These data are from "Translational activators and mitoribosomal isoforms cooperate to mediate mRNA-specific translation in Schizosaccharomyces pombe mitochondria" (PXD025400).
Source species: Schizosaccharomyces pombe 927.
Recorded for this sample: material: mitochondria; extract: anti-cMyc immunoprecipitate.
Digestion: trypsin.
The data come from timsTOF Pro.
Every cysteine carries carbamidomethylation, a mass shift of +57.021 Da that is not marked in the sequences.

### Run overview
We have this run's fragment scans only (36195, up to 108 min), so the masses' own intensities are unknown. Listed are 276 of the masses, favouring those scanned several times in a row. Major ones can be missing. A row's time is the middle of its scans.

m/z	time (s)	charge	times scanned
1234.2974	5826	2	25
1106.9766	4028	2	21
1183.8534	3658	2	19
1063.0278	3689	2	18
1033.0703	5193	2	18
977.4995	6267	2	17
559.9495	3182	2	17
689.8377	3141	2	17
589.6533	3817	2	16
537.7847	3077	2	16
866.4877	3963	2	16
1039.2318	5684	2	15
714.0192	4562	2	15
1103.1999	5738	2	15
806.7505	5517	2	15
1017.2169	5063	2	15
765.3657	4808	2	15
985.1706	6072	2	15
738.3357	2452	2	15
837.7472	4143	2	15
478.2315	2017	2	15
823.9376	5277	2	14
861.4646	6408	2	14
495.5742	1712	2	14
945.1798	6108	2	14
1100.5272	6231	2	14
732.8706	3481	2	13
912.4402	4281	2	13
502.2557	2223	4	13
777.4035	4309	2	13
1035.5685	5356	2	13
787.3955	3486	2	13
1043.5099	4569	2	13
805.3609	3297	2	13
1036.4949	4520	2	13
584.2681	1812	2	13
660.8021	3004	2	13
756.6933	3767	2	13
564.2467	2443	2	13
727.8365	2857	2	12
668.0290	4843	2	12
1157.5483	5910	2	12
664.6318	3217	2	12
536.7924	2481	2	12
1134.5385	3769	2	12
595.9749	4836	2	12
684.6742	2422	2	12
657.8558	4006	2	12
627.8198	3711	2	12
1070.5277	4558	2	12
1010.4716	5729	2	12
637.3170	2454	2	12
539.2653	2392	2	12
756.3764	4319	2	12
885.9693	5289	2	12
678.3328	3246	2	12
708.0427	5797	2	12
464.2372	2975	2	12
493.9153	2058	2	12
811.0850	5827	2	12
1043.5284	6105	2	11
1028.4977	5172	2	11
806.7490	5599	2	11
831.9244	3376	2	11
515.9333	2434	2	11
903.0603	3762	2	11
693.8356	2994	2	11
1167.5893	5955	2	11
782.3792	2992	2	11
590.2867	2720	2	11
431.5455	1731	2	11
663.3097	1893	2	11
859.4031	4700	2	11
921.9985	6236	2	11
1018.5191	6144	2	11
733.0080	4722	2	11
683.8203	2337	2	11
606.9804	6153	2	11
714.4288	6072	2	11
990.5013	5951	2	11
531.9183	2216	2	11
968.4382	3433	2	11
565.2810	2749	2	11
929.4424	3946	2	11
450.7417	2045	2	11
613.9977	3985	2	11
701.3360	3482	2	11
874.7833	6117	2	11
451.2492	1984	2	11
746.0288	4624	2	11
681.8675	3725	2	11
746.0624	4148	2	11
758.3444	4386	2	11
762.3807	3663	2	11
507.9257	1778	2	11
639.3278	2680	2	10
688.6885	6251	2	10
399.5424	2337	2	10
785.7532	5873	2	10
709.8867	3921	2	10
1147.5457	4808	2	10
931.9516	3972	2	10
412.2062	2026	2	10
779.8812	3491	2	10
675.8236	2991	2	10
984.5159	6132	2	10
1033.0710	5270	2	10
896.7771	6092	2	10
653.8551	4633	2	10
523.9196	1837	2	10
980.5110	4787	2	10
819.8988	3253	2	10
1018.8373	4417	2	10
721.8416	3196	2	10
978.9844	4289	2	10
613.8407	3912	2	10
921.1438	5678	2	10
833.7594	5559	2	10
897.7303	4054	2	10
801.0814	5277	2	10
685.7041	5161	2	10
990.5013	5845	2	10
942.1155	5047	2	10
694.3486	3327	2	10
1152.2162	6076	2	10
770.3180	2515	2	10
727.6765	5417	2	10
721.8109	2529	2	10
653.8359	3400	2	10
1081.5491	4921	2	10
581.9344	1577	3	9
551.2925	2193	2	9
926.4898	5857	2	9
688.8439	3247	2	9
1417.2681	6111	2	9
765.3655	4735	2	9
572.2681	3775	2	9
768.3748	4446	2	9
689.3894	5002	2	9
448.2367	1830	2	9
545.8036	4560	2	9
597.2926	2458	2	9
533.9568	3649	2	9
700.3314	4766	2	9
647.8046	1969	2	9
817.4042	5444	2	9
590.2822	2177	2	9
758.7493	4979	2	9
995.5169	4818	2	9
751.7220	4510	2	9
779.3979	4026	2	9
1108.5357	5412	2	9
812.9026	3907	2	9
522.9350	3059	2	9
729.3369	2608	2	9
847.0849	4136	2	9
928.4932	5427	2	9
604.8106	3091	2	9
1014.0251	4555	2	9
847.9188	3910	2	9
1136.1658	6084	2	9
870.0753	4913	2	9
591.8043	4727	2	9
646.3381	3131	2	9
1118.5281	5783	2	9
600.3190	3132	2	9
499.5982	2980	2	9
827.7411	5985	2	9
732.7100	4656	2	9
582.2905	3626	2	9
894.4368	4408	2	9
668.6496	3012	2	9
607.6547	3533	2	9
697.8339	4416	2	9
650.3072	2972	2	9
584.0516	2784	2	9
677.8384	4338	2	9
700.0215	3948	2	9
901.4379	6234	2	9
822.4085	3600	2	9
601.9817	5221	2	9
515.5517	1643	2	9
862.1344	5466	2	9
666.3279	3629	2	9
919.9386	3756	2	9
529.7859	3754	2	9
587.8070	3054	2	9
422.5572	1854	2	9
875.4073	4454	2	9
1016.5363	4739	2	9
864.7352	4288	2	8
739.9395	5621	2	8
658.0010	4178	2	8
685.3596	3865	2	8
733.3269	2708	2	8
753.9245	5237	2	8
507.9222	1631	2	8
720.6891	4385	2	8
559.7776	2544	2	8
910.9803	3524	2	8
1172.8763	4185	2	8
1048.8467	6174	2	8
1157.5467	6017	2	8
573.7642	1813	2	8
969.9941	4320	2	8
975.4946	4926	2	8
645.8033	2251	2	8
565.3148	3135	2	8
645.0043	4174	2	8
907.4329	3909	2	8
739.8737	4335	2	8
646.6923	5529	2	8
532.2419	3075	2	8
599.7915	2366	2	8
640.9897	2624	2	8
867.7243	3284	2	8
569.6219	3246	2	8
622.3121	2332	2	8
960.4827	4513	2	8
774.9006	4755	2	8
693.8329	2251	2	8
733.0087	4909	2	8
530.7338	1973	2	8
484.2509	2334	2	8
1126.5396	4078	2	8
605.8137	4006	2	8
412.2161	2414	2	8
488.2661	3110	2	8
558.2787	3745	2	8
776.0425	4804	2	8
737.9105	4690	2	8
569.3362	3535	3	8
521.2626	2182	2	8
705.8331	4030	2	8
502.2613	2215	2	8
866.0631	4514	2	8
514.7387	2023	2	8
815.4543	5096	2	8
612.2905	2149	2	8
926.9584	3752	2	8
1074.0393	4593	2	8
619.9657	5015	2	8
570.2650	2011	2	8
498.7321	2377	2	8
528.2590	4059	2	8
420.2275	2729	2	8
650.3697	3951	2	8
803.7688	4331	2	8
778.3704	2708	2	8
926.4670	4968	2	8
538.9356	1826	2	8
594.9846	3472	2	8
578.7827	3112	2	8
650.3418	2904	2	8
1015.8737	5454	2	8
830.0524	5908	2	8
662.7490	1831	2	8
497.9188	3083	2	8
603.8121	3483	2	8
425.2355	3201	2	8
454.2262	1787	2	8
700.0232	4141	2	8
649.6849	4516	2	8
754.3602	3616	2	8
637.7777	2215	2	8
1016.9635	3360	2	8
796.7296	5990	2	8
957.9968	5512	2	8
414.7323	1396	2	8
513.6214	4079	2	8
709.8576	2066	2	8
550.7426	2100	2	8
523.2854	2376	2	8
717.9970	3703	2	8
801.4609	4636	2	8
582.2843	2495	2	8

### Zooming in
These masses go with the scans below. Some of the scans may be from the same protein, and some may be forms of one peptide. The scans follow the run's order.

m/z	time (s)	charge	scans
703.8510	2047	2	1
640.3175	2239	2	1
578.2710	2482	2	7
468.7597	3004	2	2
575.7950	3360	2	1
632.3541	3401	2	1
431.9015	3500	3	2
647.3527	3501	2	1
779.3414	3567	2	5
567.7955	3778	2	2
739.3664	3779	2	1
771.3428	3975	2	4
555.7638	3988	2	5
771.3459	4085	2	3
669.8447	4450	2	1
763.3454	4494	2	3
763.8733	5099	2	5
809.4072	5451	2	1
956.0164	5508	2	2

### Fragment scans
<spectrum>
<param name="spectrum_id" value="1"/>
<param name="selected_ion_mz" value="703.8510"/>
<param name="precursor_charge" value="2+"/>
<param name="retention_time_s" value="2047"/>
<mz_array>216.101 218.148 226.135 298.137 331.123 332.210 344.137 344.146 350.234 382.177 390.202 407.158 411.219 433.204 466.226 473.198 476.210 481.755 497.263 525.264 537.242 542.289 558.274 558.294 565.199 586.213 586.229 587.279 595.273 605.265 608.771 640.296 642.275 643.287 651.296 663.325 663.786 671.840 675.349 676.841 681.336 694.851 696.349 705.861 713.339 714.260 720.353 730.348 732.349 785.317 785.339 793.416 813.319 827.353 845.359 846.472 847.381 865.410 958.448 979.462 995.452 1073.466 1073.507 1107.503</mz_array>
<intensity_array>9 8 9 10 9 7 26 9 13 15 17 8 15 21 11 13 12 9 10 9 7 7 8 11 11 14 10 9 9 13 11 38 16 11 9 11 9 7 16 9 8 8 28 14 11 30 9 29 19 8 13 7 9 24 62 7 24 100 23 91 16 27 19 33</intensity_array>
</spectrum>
Proposed sequence: TVVQNPQYSNEK, probability 0.90
Protein: Large ribosomal subunit protein mL44 (mrpl3, O43042)
Fragment ions: SNE internal (331.123); y3 (390.202); b4-NH3 (411.219); y7++ (433.204); b5-NH3 (525.264); b5 (542.289); y10-NH3++ (595.273); y5 (640.296); parent-H2O++ (694.851); y7-H2O (847.381); y7 (865.410); y8 (979.462); y9 (1107.503)

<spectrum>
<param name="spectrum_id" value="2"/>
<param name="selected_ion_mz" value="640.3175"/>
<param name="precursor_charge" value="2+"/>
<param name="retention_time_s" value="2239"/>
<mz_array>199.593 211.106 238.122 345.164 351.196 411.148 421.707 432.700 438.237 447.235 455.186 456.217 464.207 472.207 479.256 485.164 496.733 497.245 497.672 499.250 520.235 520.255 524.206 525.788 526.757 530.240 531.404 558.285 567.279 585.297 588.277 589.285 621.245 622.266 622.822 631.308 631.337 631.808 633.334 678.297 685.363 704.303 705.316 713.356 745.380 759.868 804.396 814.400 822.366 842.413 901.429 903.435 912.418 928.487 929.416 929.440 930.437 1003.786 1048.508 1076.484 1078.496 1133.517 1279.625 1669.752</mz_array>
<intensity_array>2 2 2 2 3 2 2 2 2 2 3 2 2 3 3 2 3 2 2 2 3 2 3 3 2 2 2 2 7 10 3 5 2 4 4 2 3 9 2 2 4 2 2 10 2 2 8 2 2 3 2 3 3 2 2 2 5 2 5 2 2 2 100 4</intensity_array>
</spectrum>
Proposed sequence: REEGLQESFGK, probability 0.99
Protein: Large ribosomal subunit protein mL44 (mrpl3, O43042)
Fragment ions: y3 (351.196); b7++ (421.707); y4 (438.237); b4-NH3 (455.186); b8-H2O++ (456.217); b4 (472.207); b9-NH3++ (530.240); y5 (567.279); b5 (585.297); parent-H2O++ (631.308); parent-NH3++ (631.808); y6-NH3 (678.297); a6 (685.363); b6 (713.356); a7 (814.400); b7 (842.413); b8-NH3 (912.418); b8 (929.440); a9 (1048.508); b9 (1076.484); b10 (1133.517); parent (1279.625)

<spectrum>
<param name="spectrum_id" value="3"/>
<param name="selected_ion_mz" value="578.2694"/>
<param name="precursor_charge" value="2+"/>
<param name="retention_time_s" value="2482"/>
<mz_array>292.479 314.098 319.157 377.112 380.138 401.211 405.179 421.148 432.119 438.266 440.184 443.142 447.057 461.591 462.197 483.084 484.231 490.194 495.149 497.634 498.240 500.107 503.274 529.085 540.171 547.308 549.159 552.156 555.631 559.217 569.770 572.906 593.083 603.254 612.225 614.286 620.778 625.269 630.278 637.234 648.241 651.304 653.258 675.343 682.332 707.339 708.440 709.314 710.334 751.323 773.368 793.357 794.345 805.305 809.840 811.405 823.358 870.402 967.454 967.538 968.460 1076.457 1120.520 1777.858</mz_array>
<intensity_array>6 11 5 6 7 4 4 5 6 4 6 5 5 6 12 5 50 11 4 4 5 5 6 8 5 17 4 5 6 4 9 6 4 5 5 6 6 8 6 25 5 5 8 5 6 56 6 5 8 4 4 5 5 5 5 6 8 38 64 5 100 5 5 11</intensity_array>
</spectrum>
Proposed sequence: STPYCTDIAK, probability 0.90
Protein: 2-oxoglutarate dehydrogenase, mitochondrial (kgd1, O74378)
Fragment ions: CTD internal (377.112); y8++ (484.231); CTDI internal (490.194); y5 (547.308); y6 (707.339); y7 (870.402); y8 (967.454)

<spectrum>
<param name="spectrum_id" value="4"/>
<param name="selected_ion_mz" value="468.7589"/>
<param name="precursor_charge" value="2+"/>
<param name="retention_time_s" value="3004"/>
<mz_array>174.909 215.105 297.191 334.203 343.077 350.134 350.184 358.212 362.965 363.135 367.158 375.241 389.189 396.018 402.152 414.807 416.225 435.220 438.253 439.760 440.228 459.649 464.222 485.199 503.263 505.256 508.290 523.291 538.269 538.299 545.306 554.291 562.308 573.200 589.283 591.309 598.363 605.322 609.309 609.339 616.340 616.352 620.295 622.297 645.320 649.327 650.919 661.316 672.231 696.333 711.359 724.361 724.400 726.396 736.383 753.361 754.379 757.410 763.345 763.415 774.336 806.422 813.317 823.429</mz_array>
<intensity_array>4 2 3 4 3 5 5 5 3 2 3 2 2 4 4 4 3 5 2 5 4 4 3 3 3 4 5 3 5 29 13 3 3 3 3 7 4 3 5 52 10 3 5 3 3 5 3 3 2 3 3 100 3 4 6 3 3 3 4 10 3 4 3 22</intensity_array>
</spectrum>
Proposed sequence: LVDAYISR, probability 0.99
Protein: Exportin-1 (xpo1, P14068)
Fragment ions: VD internal (215.105); DAY internal (350.134); y3-NH3 (358.212); y3 (375.241); y4 (538.299); y5 (609.339); y6 (724.361); y7 (823.429)

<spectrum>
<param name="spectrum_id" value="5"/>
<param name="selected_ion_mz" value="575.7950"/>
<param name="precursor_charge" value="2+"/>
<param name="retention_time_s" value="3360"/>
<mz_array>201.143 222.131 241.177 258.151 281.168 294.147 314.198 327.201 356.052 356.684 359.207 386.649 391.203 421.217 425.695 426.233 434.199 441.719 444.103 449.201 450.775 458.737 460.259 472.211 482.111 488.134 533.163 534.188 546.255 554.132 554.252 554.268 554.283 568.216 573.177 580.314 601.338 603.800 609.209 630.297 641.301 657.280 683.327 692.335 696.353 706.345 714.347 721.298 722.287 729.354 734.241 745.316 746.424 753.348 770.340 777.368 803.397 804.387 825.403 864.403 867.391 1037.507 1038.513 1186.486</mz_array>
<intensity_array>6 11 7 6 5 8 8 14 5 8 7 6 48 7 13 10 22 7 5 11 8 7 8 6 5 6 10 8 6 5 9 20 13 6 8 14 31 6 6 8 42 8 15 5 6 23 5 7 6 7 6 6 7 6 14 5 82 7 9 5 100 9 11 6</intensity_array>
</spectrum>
Proposed sequence: IGLPESYPM(ox)K, probability 0.99
Protein: Large ribosomal subunit protein mL44 (mrpl3, O43042)
Fragment ions: y2 (294.147); y3-CH4SO (327.201); y3 (391.203); y7++ (434.199); y4 (554.268); y5 (641.301); y6-CH4SO (706.345); y6 (770.340); y7-CH4SO (803.397); y7 (867.391); y9 (1037.507); y9 isotope (1038.513)

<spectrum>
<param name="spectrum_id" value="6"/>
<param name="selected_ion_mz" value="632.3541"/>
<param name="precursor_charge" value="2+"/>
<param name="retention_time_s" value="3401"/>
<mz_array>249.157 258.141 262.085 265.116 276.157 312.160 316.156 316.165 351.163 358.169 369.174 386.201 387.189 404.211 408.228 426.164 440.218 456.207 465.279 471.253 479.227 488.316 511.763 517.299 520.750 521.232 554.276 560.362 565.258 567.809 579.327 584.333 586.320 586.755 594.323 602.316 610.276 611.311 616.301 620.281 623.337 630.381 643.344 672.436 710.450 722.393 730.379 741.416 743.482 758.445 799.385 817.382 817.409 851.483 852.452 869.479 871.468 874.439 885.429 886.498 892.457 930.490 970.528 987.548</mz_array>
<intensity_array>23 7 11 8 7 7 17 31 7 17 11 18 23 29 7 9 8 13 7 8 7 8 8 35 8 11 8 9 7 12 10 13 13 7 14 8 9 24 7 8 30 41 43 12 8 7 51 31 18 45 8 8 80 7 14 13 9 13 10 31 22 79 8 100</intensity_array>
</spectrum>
Proposed sequence: IYTQQLLQEK, probability 0.99
Protein: 2-oxoglutarate dehydrogenase, mitochondrial (kgd1, O74378)
Fragment ions: a2 (249.157); y2-H2O (258.141); YT internal (265.116); y2 (276.157); y3-H2O (386.201); y3-NH3 (387.189); y3 (404.211); y4 (517.299); b5-H2O (616.301); parent-H2O++ (623.337); y5 (630.381); b6-NH3 (730.379); y6-NH3 (741.416); y6 (758.445); y7-NH3 (869.479); y7 (886.498); b8-H2O (970.528); y8 (987.548)

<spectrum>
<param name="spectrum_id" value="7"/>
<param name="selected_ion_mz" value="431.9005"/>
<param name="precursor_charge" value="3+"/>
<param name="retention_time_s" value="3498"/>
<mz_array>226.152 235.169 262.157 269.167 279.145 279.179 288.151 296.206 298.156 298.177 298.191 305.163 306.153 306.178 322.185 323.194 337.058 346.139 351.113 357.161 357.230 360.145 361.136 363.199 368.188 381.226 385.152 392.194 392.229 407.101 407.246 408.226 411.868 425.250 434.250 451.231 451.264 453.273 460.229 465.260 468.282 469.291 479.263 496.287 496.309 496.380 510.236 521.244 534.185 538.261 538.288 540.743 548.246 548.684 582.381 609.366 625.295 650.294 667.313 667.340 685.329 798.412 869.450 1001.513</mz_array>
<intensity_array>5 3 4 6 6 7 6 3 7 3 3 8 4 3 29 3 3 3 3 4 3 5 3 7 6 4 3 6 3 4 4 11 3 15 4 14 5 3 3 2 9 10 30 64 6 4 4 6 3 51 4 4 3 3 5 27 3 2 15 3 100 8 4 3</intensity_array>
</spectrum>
Proposed sequence: KPAQAIFSEFR, probability 0.99
Protein: 2-oxoglutarate dehydrogenase, mitochondrial (kgd1, O74378)
Fragment ions: b2 (226.152); b3-H2O (279.179); y2-NH3 (305.163); y2 (322.185); b4-NH3 (408.226); b4 (425.250); y3 (451.231); b5-NH3 (479.263); b5 (496.287); y4 (538.261); b6 (609.366); y5-H2O (667.313); y5 (685.329); y6 (798.412); y7 (869.450)

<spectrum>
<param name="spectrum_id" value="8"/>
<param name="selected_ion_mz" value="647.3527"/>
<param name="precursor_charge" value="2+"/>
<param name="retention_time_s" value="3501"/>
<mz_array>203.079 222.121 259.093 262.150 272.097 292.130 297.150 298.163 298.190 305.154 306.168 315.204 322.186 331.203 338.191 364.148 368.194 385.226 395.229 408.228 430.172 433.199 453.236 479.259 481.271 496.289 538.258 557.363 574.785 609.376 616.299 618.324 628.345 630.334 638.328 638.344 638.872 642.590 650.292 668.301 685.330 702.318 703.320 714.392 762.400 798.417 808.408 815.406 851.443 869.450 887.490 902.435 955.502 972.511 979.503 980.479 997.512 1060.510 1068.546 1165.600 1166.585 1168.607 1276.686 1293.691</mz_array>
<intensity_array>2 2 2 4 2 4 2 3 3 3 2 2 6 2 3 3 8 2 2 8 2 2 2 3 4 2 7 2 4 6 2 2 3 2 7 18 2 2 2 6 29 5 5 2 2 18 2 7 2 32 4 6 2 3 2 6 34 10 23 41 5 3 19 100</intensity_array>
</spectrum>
The same neutral mass as scan 7, at another charge and at about the same time. The peaks in common include that scan's b5, b6, y2, y4, y5, y6 and y7.
Proposed sequence: KPAQAIFSEFR, probability 0.99
Protein: 2-oxoglutarate dehydrogenase, mitochondrial (kgd1, O74378)
Fragment ions: y2 (322.186); FSE internal (364.148); PAQA internal (368.194); b4-NH3 (408.228); b5-NH3 (479.259); b5 (496.289); y4 (538.258); y10-NH3++ (574.785); b6 (609.376); PAQAIF internal (628.345); parent-H2O++ (638.344); y5-NH3 (668.301); y5 (685.330); y6 (798.417); y7-H2O (851.443); y7 (869.450); b9-NH3 (955.502); b9 (972.511); y8-H2O (979.503); y8-NH3 (980.479); y8 (997.512); y9 (1068.546); y10 (1165.600); parent (1293.691)

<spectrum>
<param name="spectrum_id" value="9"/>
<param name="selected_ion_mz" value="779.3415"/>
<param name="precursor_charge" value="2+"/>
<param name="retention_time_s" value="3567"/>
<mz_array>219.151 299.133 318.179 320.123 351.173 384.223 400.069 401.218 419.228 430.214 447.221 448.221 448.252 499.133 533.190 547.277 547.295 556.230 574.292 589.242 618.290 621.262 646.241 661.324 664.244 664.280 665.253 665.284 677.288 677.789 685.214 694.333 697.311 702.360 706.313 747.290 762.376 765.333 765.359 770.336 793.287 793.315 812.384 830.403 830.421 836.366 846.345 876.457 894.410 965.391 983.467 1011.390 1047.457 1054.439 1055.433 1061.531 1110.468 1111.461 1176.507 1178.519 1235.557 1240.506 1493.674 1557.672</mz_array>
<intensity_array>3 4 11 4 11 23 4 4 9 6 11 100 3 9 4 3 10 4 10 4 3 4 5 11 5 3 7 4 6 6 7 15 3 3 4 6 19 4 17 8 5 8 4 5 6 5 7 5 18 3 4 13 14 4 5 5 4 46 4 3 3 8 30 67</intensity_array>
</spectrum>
Proposed sequence: FGLEGCEAM(ox)VPGM(ox)K, probability 0.99
Protein: 2-oxoglutarate dehydrogenase, mitochondrial (kgd1, O74378)
Fragment ions: b3 (318.179); y3 (351.173); y4-CH4SO (384.223); a4 (419.228); y4-H2O (430.214); b4 (447.221); y4 (448.221); y5 (547.295); y10++ (556.230); b6 (664.280); y12++ (677.288); y12++ isotope (677.789); y6 (694.333); y7 (765.359); parent-H2O++ (770.336); b7 (793.315); b8-H2O (846.345); y8 (894.410); b9 (1011.390); y10-CH4SO (1047.457); y9 (1054.439); b10 (1110.468); y10 (1111.461); y11-CH4SO (1176.507); y11 (1240.506); parent (1557.672)

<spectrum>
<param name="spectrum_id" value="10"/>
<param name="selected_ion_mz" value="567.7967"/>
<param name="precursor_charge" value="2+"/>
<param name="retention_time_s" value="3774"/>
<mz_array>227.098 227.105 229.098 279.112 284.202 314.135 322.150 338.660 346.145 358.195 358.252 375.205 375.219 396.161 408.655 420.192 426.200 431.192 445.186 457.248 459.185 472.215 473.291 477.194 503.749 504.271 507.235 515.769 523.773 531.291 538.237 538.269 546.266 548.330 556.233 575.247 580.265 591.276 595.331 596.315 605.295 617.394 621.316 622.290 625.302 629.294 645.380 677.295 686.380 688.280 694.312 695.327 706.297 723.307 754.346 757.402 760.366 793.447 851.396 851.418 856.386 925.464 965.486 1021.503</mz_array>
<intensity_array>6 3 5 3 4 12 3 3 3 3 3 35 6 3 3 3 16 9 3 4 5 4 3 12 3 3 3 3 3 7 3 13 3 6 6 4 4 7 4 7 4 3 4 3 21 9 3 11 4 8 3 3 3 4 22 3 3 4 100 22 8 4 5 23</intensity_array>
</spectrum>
Relative to scan 5, this peptide measures about 16.00 Da lighter. Shifted by that mass: scan 5's y3 to 375.205, y4 to 538.269, y5 to 625.302, y6 to 754.346, y7 to 851.396.
Proposed sequence: IGLPESYPMK, probability 0.99
Protein: Large ribosomal subunit protein mL44 (mrpl3, O43042)
Fragment ions: PES internal (314.135); y3 (375.205); y7++ (426.200); PESY internal (477.194); y4 (538.269); y5 (625.302); y6 (754.346); y7 (851.396); y9 (1021.503)

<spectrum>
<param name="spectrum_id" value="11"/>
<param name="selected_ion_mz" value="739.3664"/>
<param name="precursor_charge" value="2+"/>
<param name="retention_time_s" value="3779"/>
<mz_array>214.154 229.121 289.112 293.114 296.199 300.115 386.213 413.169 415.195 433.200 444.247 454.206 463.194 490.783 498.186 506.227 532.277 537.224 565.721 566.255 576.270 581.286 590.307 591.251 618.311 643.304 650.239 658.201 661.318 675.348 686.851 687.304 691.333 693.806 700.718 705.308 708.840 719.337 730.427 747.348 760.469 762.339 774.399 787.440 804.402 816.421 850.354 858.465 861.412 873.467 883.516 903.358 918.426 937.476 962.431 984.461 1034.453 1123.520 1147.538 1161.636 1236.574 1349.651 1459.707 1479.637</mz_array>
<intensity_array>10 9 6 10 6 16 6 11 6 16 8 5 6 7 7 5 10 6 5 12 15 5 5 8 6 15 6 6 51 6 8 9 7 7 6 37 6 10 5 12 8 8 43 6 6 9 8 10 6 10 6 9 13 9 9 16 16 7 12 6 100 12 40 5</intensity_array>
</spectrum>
Proposed sequence: QLPSDYLEVNDGK, probability 0.95
Protein: Large ribosomal subunit protein mL44 (mrpl3, O43042)
Fragment ions: a2 (214.154); y4-H2O (415.195); y4 (433.200); y5 (532.277); PSDYL internal (576.270); y6-H2O (643.304); y6 (661.318); b6-NH3 (687.304); PSDYLE internal (705.308); y7 (774.399); y8 (937.476); y11 (1236.574); y12 (1349.651)

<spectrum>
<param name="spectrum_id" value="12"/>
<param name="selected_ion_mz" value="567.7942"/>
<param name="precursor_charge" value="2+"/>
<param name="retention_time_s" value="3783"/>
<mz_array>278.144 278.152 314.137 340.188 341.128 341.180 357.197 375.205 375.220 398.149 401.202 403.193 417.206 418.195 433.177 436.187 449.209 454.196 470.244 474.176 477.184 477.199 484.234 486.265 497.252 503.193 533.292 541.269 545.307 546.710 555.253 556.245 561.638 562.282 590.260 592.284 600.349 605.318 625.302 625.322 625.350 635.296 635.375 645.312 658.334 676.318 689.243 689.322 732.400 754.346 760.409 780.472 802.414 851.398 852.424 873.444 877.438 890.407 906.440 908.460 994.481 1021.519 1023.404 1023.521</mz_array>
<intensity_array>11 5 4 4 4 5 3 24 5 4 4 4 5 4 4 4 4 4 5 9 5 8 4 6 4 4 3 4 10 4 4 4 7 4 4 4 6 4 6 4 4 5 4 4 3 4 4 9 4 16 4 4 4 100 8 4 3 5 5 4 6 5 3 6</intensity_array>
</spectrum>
The same precursor as scan 10 and at about the same time. Recurring here: that scan's y3, y5, y6, y7 and y9.
Proposed sequence: IGLPESYPMK, probability 0.99
Protein: Large ribosomal subunit protein mL44 (mrpl3, O43042)
Fragment ions: y2 (278.152); PES internal (314.137); LPE internal (340.188); y3-H2O (357.197); y3 (375.205); PESY internal (477.199); y5 (625.302); y6 (754.346); y7 (851.398); y9 (1021.519)

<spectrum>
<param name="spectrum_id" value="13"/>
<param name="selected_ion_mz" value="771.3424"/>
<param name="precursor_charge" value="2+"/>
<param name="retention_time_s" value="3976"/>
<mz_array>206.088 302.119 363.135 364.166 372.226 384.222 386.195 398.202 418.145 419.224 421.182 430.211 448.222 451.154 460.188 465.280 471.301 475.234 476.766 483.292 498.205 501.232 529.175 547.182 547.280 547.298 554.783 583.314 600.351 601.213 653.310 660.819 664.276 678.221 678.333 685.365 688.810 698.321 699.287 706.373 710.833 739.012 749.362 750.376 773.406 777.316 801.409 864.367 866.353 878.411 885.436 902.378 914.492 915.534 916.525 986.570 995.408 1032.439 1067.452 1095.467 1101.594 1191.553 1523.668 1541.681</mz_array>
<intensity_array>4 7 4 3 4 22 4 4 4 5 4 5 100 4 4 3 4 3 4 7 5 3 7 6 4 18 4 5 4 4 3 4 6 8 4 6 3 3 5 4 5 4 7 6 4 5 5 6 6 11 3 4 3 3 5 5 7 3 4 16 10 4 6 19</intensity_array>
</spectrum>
Against scan 9, this peptide measures about 16.00 Da lighter. Shared peaks include that scan's b6, y4 and y5. Shifted by that mass: that scan's b9 to 995.408, y6 to 678.333, y7 to 749.362, y8 to 878.411, y10 to 1095.467.
Proposed sequence: FGLEGCEAMVPGM(ox)K, probability 0.90
Protein: 2-oxoglutarate dehydrogenase, mitochondrial (kgd1, O74378)
Fragment ions: PGM(ox) internal (302.119); y4-CH4SO (384.222); y4-H2O (430.211); y4 (448.222); LEGC internal (460.188); y5-CH4SO (483.292); y5 (547.298); b6 (664.276); y6 (678.333); y13-H2O++ (688.810); y7 (749.362); b8 (864.367); y8 (878.411); b9 (995.408); y10 (1095.467); parent (1541.681)

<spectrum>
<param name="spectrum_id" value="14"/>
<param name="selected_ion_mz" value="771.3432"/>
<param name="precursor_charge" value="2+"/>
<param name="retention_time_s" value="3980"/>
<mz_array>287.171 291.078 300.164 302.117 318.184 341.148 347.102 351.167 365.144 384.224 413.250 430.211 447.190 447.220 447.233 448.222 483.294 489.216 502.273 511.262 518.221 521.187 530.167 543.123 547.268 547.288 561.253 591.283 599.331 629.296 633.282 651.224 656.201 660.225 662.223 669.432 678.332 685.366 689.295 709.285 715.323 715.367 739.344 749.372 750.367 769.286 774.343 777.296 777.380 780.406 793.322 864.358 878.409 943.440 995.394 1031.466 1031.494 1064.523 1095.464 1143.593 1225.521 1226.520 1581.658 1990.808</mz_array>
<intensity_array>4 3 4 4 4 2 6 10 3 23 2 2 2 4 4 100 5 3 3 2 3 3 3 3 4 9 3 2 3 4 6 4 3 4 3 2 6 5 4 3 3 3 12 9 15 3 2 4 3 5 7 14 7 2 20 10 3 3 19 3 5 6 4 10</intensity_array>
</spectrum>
Same precursor as scan 13 and at about the same time. The peaks in common include scan 13's b8, b9, y4, y5, y6, y7, y8 and y10.
Proposed sequence: FGLEGCEAMVPGM(ox)K, probability 0.99
Protein: 2-oxoglutarate dehydrogenase, mitochondrial (kgd1, O74378)
Fragment ions: y3-CH4SO (287.171); PGM(ox) internal (302.117); b3 (318.184); EGC internal (347.102); y3 (351.167); y4-CH4SO (384.224); y4-H2O (430.211); b4 (447.220); y4 (448.222); y5-CH4SO (483.294); y5 (547.288); y6 (678.332); y7-CH4SO (685.366); y13-NH3++ (689.295); parent-CH4SO++ (739.344); y7 (749.372); b7 (793.322); b8 (864.358); y8 (878.409); b9 (995.394); y10-CH4SO (1031.466); y10 (1095.464)

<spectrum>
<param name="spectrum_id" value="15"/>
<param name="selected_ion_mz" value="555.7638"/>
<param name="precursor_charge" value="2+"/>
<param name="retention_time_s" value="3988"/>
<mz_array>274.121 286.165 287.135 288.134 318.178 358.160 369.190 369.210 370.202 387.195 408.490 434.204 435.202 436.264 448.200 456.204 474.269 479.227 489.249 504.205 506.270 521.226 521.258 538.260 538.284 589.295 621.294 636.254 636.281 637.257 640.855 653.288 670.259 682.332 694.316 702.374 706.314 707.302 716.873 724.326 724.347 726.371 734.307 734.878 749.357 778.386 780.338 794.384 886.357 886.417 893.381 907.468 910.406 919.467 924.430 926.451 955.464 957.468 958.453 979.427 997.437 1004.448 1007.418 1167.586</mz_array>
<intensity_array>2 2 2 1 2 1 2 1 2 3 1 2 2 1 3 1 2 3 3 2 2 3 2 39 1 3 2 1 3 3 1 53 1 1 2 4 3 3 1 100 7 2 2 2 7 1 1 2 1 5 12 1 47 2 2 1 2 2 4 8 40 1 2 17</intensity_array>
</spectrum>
Proposed sequence: LSWADSFER, probability 0.99
Protein: 2-oxoglutarate dehydrogenase, mitochondrial (kgd1, O74378)
Fragment ions: SW internal (274.121); y2-NH3 (287.135); b3-H2O (369.190); y3-NH3 (434.204); y4 (538.260); y5 (653.288); y6-H2O (706.314); y6-NH3 (707.302); y6 (724.326); y7-NH3 (893.381); y7 (910.406); y8-H2O (979.427); y8 (997.437)

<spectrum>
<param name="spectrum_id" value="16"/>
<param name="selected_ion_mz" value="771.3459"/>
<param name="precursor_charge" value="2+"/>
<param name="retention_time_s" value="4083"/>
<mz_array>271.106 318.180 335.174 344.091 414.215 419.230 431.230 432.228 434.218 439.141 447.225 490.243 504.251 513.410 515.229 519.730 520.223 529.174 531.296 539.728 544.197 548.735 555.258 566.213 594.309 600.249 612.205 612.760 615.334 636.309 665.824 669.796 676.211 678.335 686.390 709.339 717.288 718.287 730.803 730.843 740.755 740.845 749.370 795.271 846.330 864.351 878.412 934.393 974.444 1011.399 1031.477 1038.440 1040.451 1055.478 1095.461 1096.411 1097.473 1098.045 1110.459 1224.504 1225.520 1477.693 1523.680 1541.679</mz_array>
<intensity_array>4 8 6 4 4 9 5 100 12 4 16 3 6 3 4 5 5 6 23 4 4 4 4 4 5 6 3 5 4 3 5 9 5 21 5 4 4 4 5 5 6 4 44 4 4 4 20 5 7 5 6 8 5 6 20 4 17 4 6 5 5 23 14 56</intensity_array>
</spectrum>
The same precursor as scan 14, but 2 min later. A modification may sit on another residue here, which would move the fragments between the two sites. Recurring here: scan 14's b3, b4, b8, y6, y7, y8 and y10.
Proposed sequence: FGLEGCEAM(ox)VPGMK, probability 0.99
Protein: 2-oxoglutarate dehydrogenase, mitochondrial (kgd1, O74378)
Fragment ions: b3 (318.180); y3 (335.174); y4-H2O (414.215); a4 (419.230); y4 (432.228); b4 (447.225); b5 (504.251); y9++ (519.730); y5 (531.296); y10-NH3++ (539.728); y11++ (612.760); y6 (678.335); y7 (749.370); b8 (864.351); y8 (878.412); y9-CH4SO (974.444); b9 (1011.399); y9 (1038.440); y10 (1095.461); b10 (1110.459); y11 (1224.504); parent (1541.679)

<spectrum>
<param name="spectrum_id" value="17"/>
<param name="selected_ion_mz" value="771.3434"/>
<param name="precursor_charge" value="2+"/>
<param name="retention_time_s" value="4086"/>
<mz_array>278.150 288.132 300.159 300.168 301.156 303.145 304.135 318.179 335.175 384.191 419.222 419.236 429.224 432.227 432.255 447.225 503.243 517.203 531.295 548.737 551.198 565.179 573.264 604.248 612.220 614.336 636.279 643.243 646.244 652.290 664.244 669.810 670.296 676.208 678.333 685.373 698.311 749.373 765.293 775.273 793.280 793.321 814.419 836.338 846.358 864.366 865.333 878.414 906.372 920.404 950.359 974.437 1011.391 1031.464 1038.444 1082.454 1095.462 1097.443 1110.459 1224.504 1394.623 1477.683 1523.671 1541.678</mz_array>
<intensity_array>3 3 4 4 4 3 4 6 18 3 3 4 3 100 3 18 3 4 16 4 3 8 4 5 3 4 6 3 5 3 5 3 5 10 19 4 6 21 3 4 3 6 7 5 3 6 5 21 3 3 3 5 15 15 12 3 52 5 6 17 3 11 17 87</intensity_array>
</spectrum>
Same precursor as scan 14, but 2 min later. A modification may sit on another residue here, which would move the fragments between the two sites. The peaks in common include that scan's b3, b4, b7, b8, y6, y7, y8 and y10.
Proposed sequence: FGLEGCEAM(ox)VPGMK, probability 0.99
Protein: 2-oxoglutarate dehydrogenase, mitochondrial (kgd1, O74378)
Fragment ions: y2 (278.150); b3-H2O (300.168); b3 (318.179); y3 (335.175); y4 (432.227); b4 (447.225); y5 (531.295); y11-NH3++ (604.248); y6-CH4SO (614.336); y6 (678.333); y7-CH4SO (685.373); y7 (749.373); b7 (793.321); y8-CH4SO (814.419); b8-H2O (846.358); b8 (864.366); y8 (878.414); b9 (1011.391); y10-CH4SO (1031.464); y9 (1038.444); y10 (1095.462); b10 (1110.459); y11 (1224.504); y13 (1394.623); parent (1541.678)

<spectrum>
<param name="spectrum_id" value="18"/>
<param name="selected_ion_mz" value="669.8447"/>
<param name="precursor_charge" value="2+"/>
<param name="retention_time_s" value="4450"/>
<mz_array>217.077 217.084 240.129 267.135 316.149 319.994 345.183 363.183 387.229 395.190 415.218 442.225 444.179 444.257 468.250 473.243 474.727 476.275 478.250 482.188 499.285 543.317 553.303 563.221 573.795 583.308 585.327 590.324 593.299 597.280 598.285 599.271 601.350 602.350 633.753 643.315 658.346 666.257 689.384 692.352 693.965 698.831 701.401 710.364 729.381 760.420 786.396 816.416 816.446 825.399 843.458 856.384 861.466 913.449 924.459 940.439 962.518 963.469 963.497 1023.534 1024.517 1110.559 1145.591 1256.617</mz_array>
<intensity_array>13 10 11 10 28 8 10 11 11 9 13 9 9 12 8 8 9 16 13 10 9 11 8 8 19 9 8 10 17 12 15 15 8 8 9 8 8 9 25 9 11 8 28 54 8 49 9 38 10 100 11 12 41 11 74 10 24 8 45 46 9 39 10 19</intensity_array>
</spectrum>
Proposed sequence: TDVVVDIVCYR, probability 0.99
Protein: 2-oxoglutarate dehydrogenase, mitochondrial (kgd1, O74378)
Fragment ions: b2 (217.084); b3 (316.149); b4 (415.218); y4 (597.280); y5 (710.364); y6 (825.399); y7 (924.459); y8 (1023.534)

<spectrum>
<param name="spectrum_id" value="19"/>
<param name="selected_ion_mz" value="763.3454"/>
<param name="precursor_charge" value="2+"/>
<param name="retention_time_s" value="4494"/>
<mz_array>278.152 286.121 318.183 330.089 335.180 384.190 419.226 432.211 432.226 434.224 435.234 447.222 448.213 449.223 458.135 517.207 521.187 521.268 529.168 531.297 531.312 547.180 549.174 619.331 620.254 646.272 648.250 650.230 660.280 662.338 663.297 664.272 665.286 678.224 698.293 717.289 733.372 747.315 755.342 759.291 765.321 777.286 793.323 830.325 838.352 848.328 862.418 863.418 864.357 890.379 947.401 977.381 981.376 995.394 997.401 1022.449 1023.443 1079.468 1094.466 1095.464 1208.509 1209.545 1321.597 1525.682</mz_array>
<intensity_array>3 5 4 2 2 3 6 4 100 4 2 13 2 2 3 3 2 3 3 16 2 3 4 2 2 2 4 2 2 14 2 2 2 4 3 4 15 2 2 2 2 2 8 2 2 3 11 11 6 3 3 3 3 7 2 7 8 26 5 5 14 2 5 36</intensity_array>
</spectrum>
Against scan 13, the neutral mass is about 15.99 Da lighter. Shared peaks include that scan's b6, b8 and b9. Moved by the same mass: that scan's y4 to 432.226, y5 to 531.297, y6 to 662.338, y7 to 733.372, y8 to 862.418.
Proposed sequence: FGLEGCEAMVPGMK, probability 0.99
Protein: 2-oxoglutarate dehydrogenase, mitochondrial (kgd1, O74378)
Fragment ions: y2 (278.152); PGM internal (286.121); b3 (318.183); y3 (335.180); a4 (419.226); y4 (432.226); b4 (447.222); y5 (531.297); b6-H2O (646.272); y6 (662.338); b6 (664.272); y7 (733.372); a7 (765.321); b7 (793.323); y8 (862.418); y8 isotope (863.418); b8 (864.357); b9-H2O (977.381); b9 (995.394); y9 (1022.449); y10 (1079.468); b10 (1094.466); b10 isotope (1095.464); y11 (1208.509); y12 (1321.597); parent (1525.682)

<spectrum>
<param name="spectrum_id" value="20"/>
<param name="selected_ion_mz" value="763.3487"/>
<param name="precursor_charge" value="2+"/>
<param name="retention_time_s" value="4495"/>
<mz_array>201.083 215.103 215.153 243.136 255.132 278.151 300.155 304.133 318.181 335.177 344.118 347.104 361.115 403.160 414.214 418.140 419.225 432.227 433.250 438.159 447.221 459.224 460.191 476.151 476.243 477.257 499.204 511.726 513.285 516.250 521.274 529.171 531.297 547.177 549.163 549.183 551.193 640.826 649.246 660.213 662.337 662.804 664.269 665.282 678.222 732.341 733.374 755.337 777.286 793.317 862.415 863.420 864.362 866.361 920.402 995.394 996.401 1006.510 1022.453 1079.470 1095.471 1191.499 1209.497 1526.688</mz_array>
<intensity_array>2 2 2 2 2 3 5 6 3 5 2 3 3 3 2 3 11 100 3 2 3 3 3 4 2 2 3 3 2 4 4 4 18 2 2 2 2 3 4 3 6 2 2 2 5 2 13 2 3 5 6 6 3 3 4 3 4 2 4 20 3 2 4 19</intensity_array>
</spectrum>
The same precursor as scan 19 and at about the same time. The peaks in common include that scan's y3, y4, y5, y6, y7, y8, y9 and y10.
Proposed sequence: FGLEGCEAMVPGMK, probability 0.99
Protein: 2-oxoglutarate dehydrogenase, mitochondrial (kgd1, O74378)
Fragment ions: LE internal (243.136); y2 (278.151); GLE internal (300.155); b3 (318.181); y3 (335.177); EGC internal (347.104); CEA internal (361.115); y4-H2O (414.214); GCEA internal (418.140); y4 (432.227); b4 (447.221); y9++ (511.726); y5 (531.297); y6 (662.337); b6 (664.269); y7 (733.374); b7 (793.317); y8 (862.415); y8 isotope (863.420); b8 (864.362); b9 (995.394); b9 isotope (996.401); y9 (1022.453); y10 (1079.470); b11 (1191.499)

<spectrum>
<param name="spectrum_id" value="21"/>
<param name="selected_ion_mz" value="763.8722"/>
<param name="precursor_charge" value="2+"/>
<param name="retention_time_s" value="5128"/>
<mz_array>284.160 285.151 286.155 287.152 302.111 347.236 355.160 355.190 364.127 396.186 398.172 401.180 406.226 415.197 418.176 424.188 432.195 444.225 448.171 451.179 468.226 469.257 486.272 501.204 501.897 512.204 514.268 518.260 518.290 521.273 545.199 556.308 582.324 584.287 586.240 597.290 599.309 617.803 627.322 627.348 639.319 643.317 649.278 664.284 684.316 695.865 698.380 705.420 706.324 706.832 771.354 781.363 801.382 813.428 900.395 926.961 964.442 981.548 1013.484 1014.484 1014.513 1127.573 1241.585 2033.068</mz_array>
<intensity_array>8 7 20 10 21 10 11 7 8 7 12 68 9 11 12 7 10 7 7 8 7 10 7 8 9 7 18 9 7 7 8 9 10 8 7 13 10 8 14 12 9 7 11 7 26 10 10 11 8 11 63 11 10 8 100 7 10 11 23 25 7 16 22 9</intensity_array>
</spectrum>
Proposed sequence: VWDILESSFESSK, probability 0.99
Protein: 2-oxoglutarate dehydrogenase, mitochondrial (kgd1, O74378)
Fragment ions: b2 (286.155); b3 (401.180); WDI internal (415.197); ESSF internal (451.179); a4 (486.272); b4 (514.268); y5 (597.290); b5 (627.348); y6 (684.316); y7 (771.354); y8 (900.395); y9 (1013.484); y9 isotope (1014.484); y11 (1241.585)

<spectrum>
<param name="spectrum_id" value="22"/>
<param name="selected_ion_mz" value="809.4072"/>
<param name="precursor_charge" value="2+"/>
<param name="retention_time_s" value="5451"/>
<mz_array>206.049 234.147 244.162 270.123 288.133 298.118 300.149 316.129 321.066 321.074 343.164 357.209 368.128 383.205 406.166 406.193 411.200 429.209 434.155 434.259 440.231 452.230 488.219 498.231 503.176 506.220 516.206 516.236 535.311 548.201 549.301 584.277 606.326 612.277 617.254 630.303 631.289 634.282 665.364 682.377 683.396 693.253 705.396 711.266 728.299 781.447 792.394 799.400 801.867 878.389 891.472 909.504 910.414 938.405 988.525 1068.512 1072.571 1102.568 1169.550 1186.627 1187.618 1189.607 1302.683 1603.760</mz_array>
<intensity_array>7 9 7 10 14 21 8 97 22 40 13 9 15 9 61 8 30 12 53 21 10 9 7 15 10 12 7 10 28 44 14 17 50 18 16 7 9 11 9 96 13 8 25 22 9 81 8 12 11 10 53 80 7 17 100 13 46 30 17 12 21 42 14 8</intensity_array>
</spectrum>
Proposed sequence: EWLSNPWVGFASPK, probability 0.99
Protein: 2-oxoglutarate dehydrogenase, mitochondrial (kgd1, O74378)
Fragment ions: y2 (244.162); a2 (288.133); b2-H2O (298.118); b2 (316.129); PWV internal (383.205); b3-H2O (411.200); b3 (429.209); PWVG internal (440.231); b4-H2O (498.231); b4 (516.236); y5 (549.301); y6 (606.326); b5-H2O (612.277); y7 (705.396); y8 (891.472); y9 (988.525); y10 (1102.568); y11 (1189.607); y12 (1302.683)

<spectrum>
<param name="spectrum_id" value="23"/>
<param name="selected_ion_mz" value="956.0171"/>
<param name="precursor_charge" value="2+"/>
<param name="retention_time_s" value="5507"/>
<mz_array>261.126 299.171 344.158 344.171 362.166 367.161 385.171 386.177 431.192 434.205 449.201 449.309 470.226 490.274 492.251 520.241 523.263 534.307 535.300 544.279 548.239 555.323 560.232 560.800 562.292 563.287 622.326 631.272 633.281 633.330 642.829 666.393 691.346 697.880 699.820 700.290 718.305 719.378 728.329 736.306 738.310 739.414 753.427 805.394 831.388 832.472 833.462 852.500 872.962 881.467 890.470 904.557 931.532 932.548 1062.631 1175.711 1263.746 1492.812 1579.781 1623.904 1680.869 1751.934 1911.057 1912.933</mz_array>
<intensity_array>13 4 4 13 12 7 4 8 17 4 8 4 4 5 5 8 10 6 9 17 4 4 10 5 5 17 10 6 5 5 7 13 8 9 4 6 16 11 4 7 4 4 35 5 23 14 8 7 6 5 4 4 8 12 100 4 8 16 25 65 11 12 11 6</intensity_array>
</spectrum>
Proposed sequence: ASEPYTSIPLVSHGQLVI, probability 0.99
Protein: Large ribosomal subunit protein mL44 (mrpl3, O43042)
Fragment ions: GQL internal (299.171); b4-H2O (367.161); b4 (385.171); PYTS internal (449.201); a5 (520.241); PLVSH internal (534.307); b5 (548.239); PYTSI internal (562.292); b6-H2O (631.272); y6 (666.393); b7-H2O (718.305); b7 (736.306); y7 (753.427); b8-H2O (831.388); y8 (852.500); b17-H2O++ (881.467); b17++ (890.470); y10 (1062.631); y11 (1175.711); y15 (1623.904); b16 (1680.869)

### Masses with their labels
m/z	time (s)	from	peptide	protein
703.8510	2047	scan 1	TVVQNPQYSNEK	mrpl3
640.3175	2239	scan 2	REEGLQESFGK	mrpl3
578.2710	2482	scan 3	STPYCTDIAK	kgd1
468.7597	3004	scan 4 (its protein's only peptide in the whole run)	LVDAYISR	xpo1 (rests on one peptide)
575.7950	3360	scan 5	IGLPESYPM(ox)K	mrpl3
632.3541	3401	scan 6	IYTQQLLQEK	kgd1
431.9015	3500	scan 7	KPAQAIFSEFR	kgd1
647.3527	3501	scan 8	KPAQAIFSEFR	kgd1
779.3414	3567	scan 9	FGLEGCEAM(ox)VPGM(ox)K	kgd1
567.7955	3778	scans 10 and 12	IGLPESYPMK	mrpl3
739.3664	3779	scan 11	QLPSDYLEVNDGK	mrpl3
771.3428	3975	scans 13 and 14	FGLEGCEAMVPGM(ox)K	kgd1
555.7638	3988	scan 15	LSWADSFER	kgd1
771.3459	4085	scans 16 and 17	FGLEGCEAM(ox)VPGMK	kgd1
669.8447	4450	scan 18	TDVVVDIVCYR	kgd1
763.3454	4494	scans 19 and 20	FGLEGCEAMVPGMK	kgd1
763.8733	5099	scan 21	VWDILESSFESSK	kgd1
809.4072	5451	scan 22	EWLSNPWVGFASPK	kgd1
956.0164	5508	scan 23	ASEPYTSIPLVSHGQLVI	mrpl3

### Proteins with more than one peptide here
- Scans 1, 2, 5, 10, 11, 12 and 23: 5 peptides of Large ribosomal subunit protein mL44 (mrpl3, O43042). These scans cover residues 54-63, 73-84, 140-150, 293-305 and 309-326 of its 326 residues.
- Scans 3, 6, 7, 8, 9, 13, 14, 15, 16, 17, 18, 19, 20, 21 and 22: 8 peptides of 2-oxoglutarate dehydrogenase, mitochondrial (kgd1, O74378). These scans cover residues 251-259, 271-284, 317-327, 450-459, 492-502, 532-541, 555-567 and 575-588 of its 1009 residues.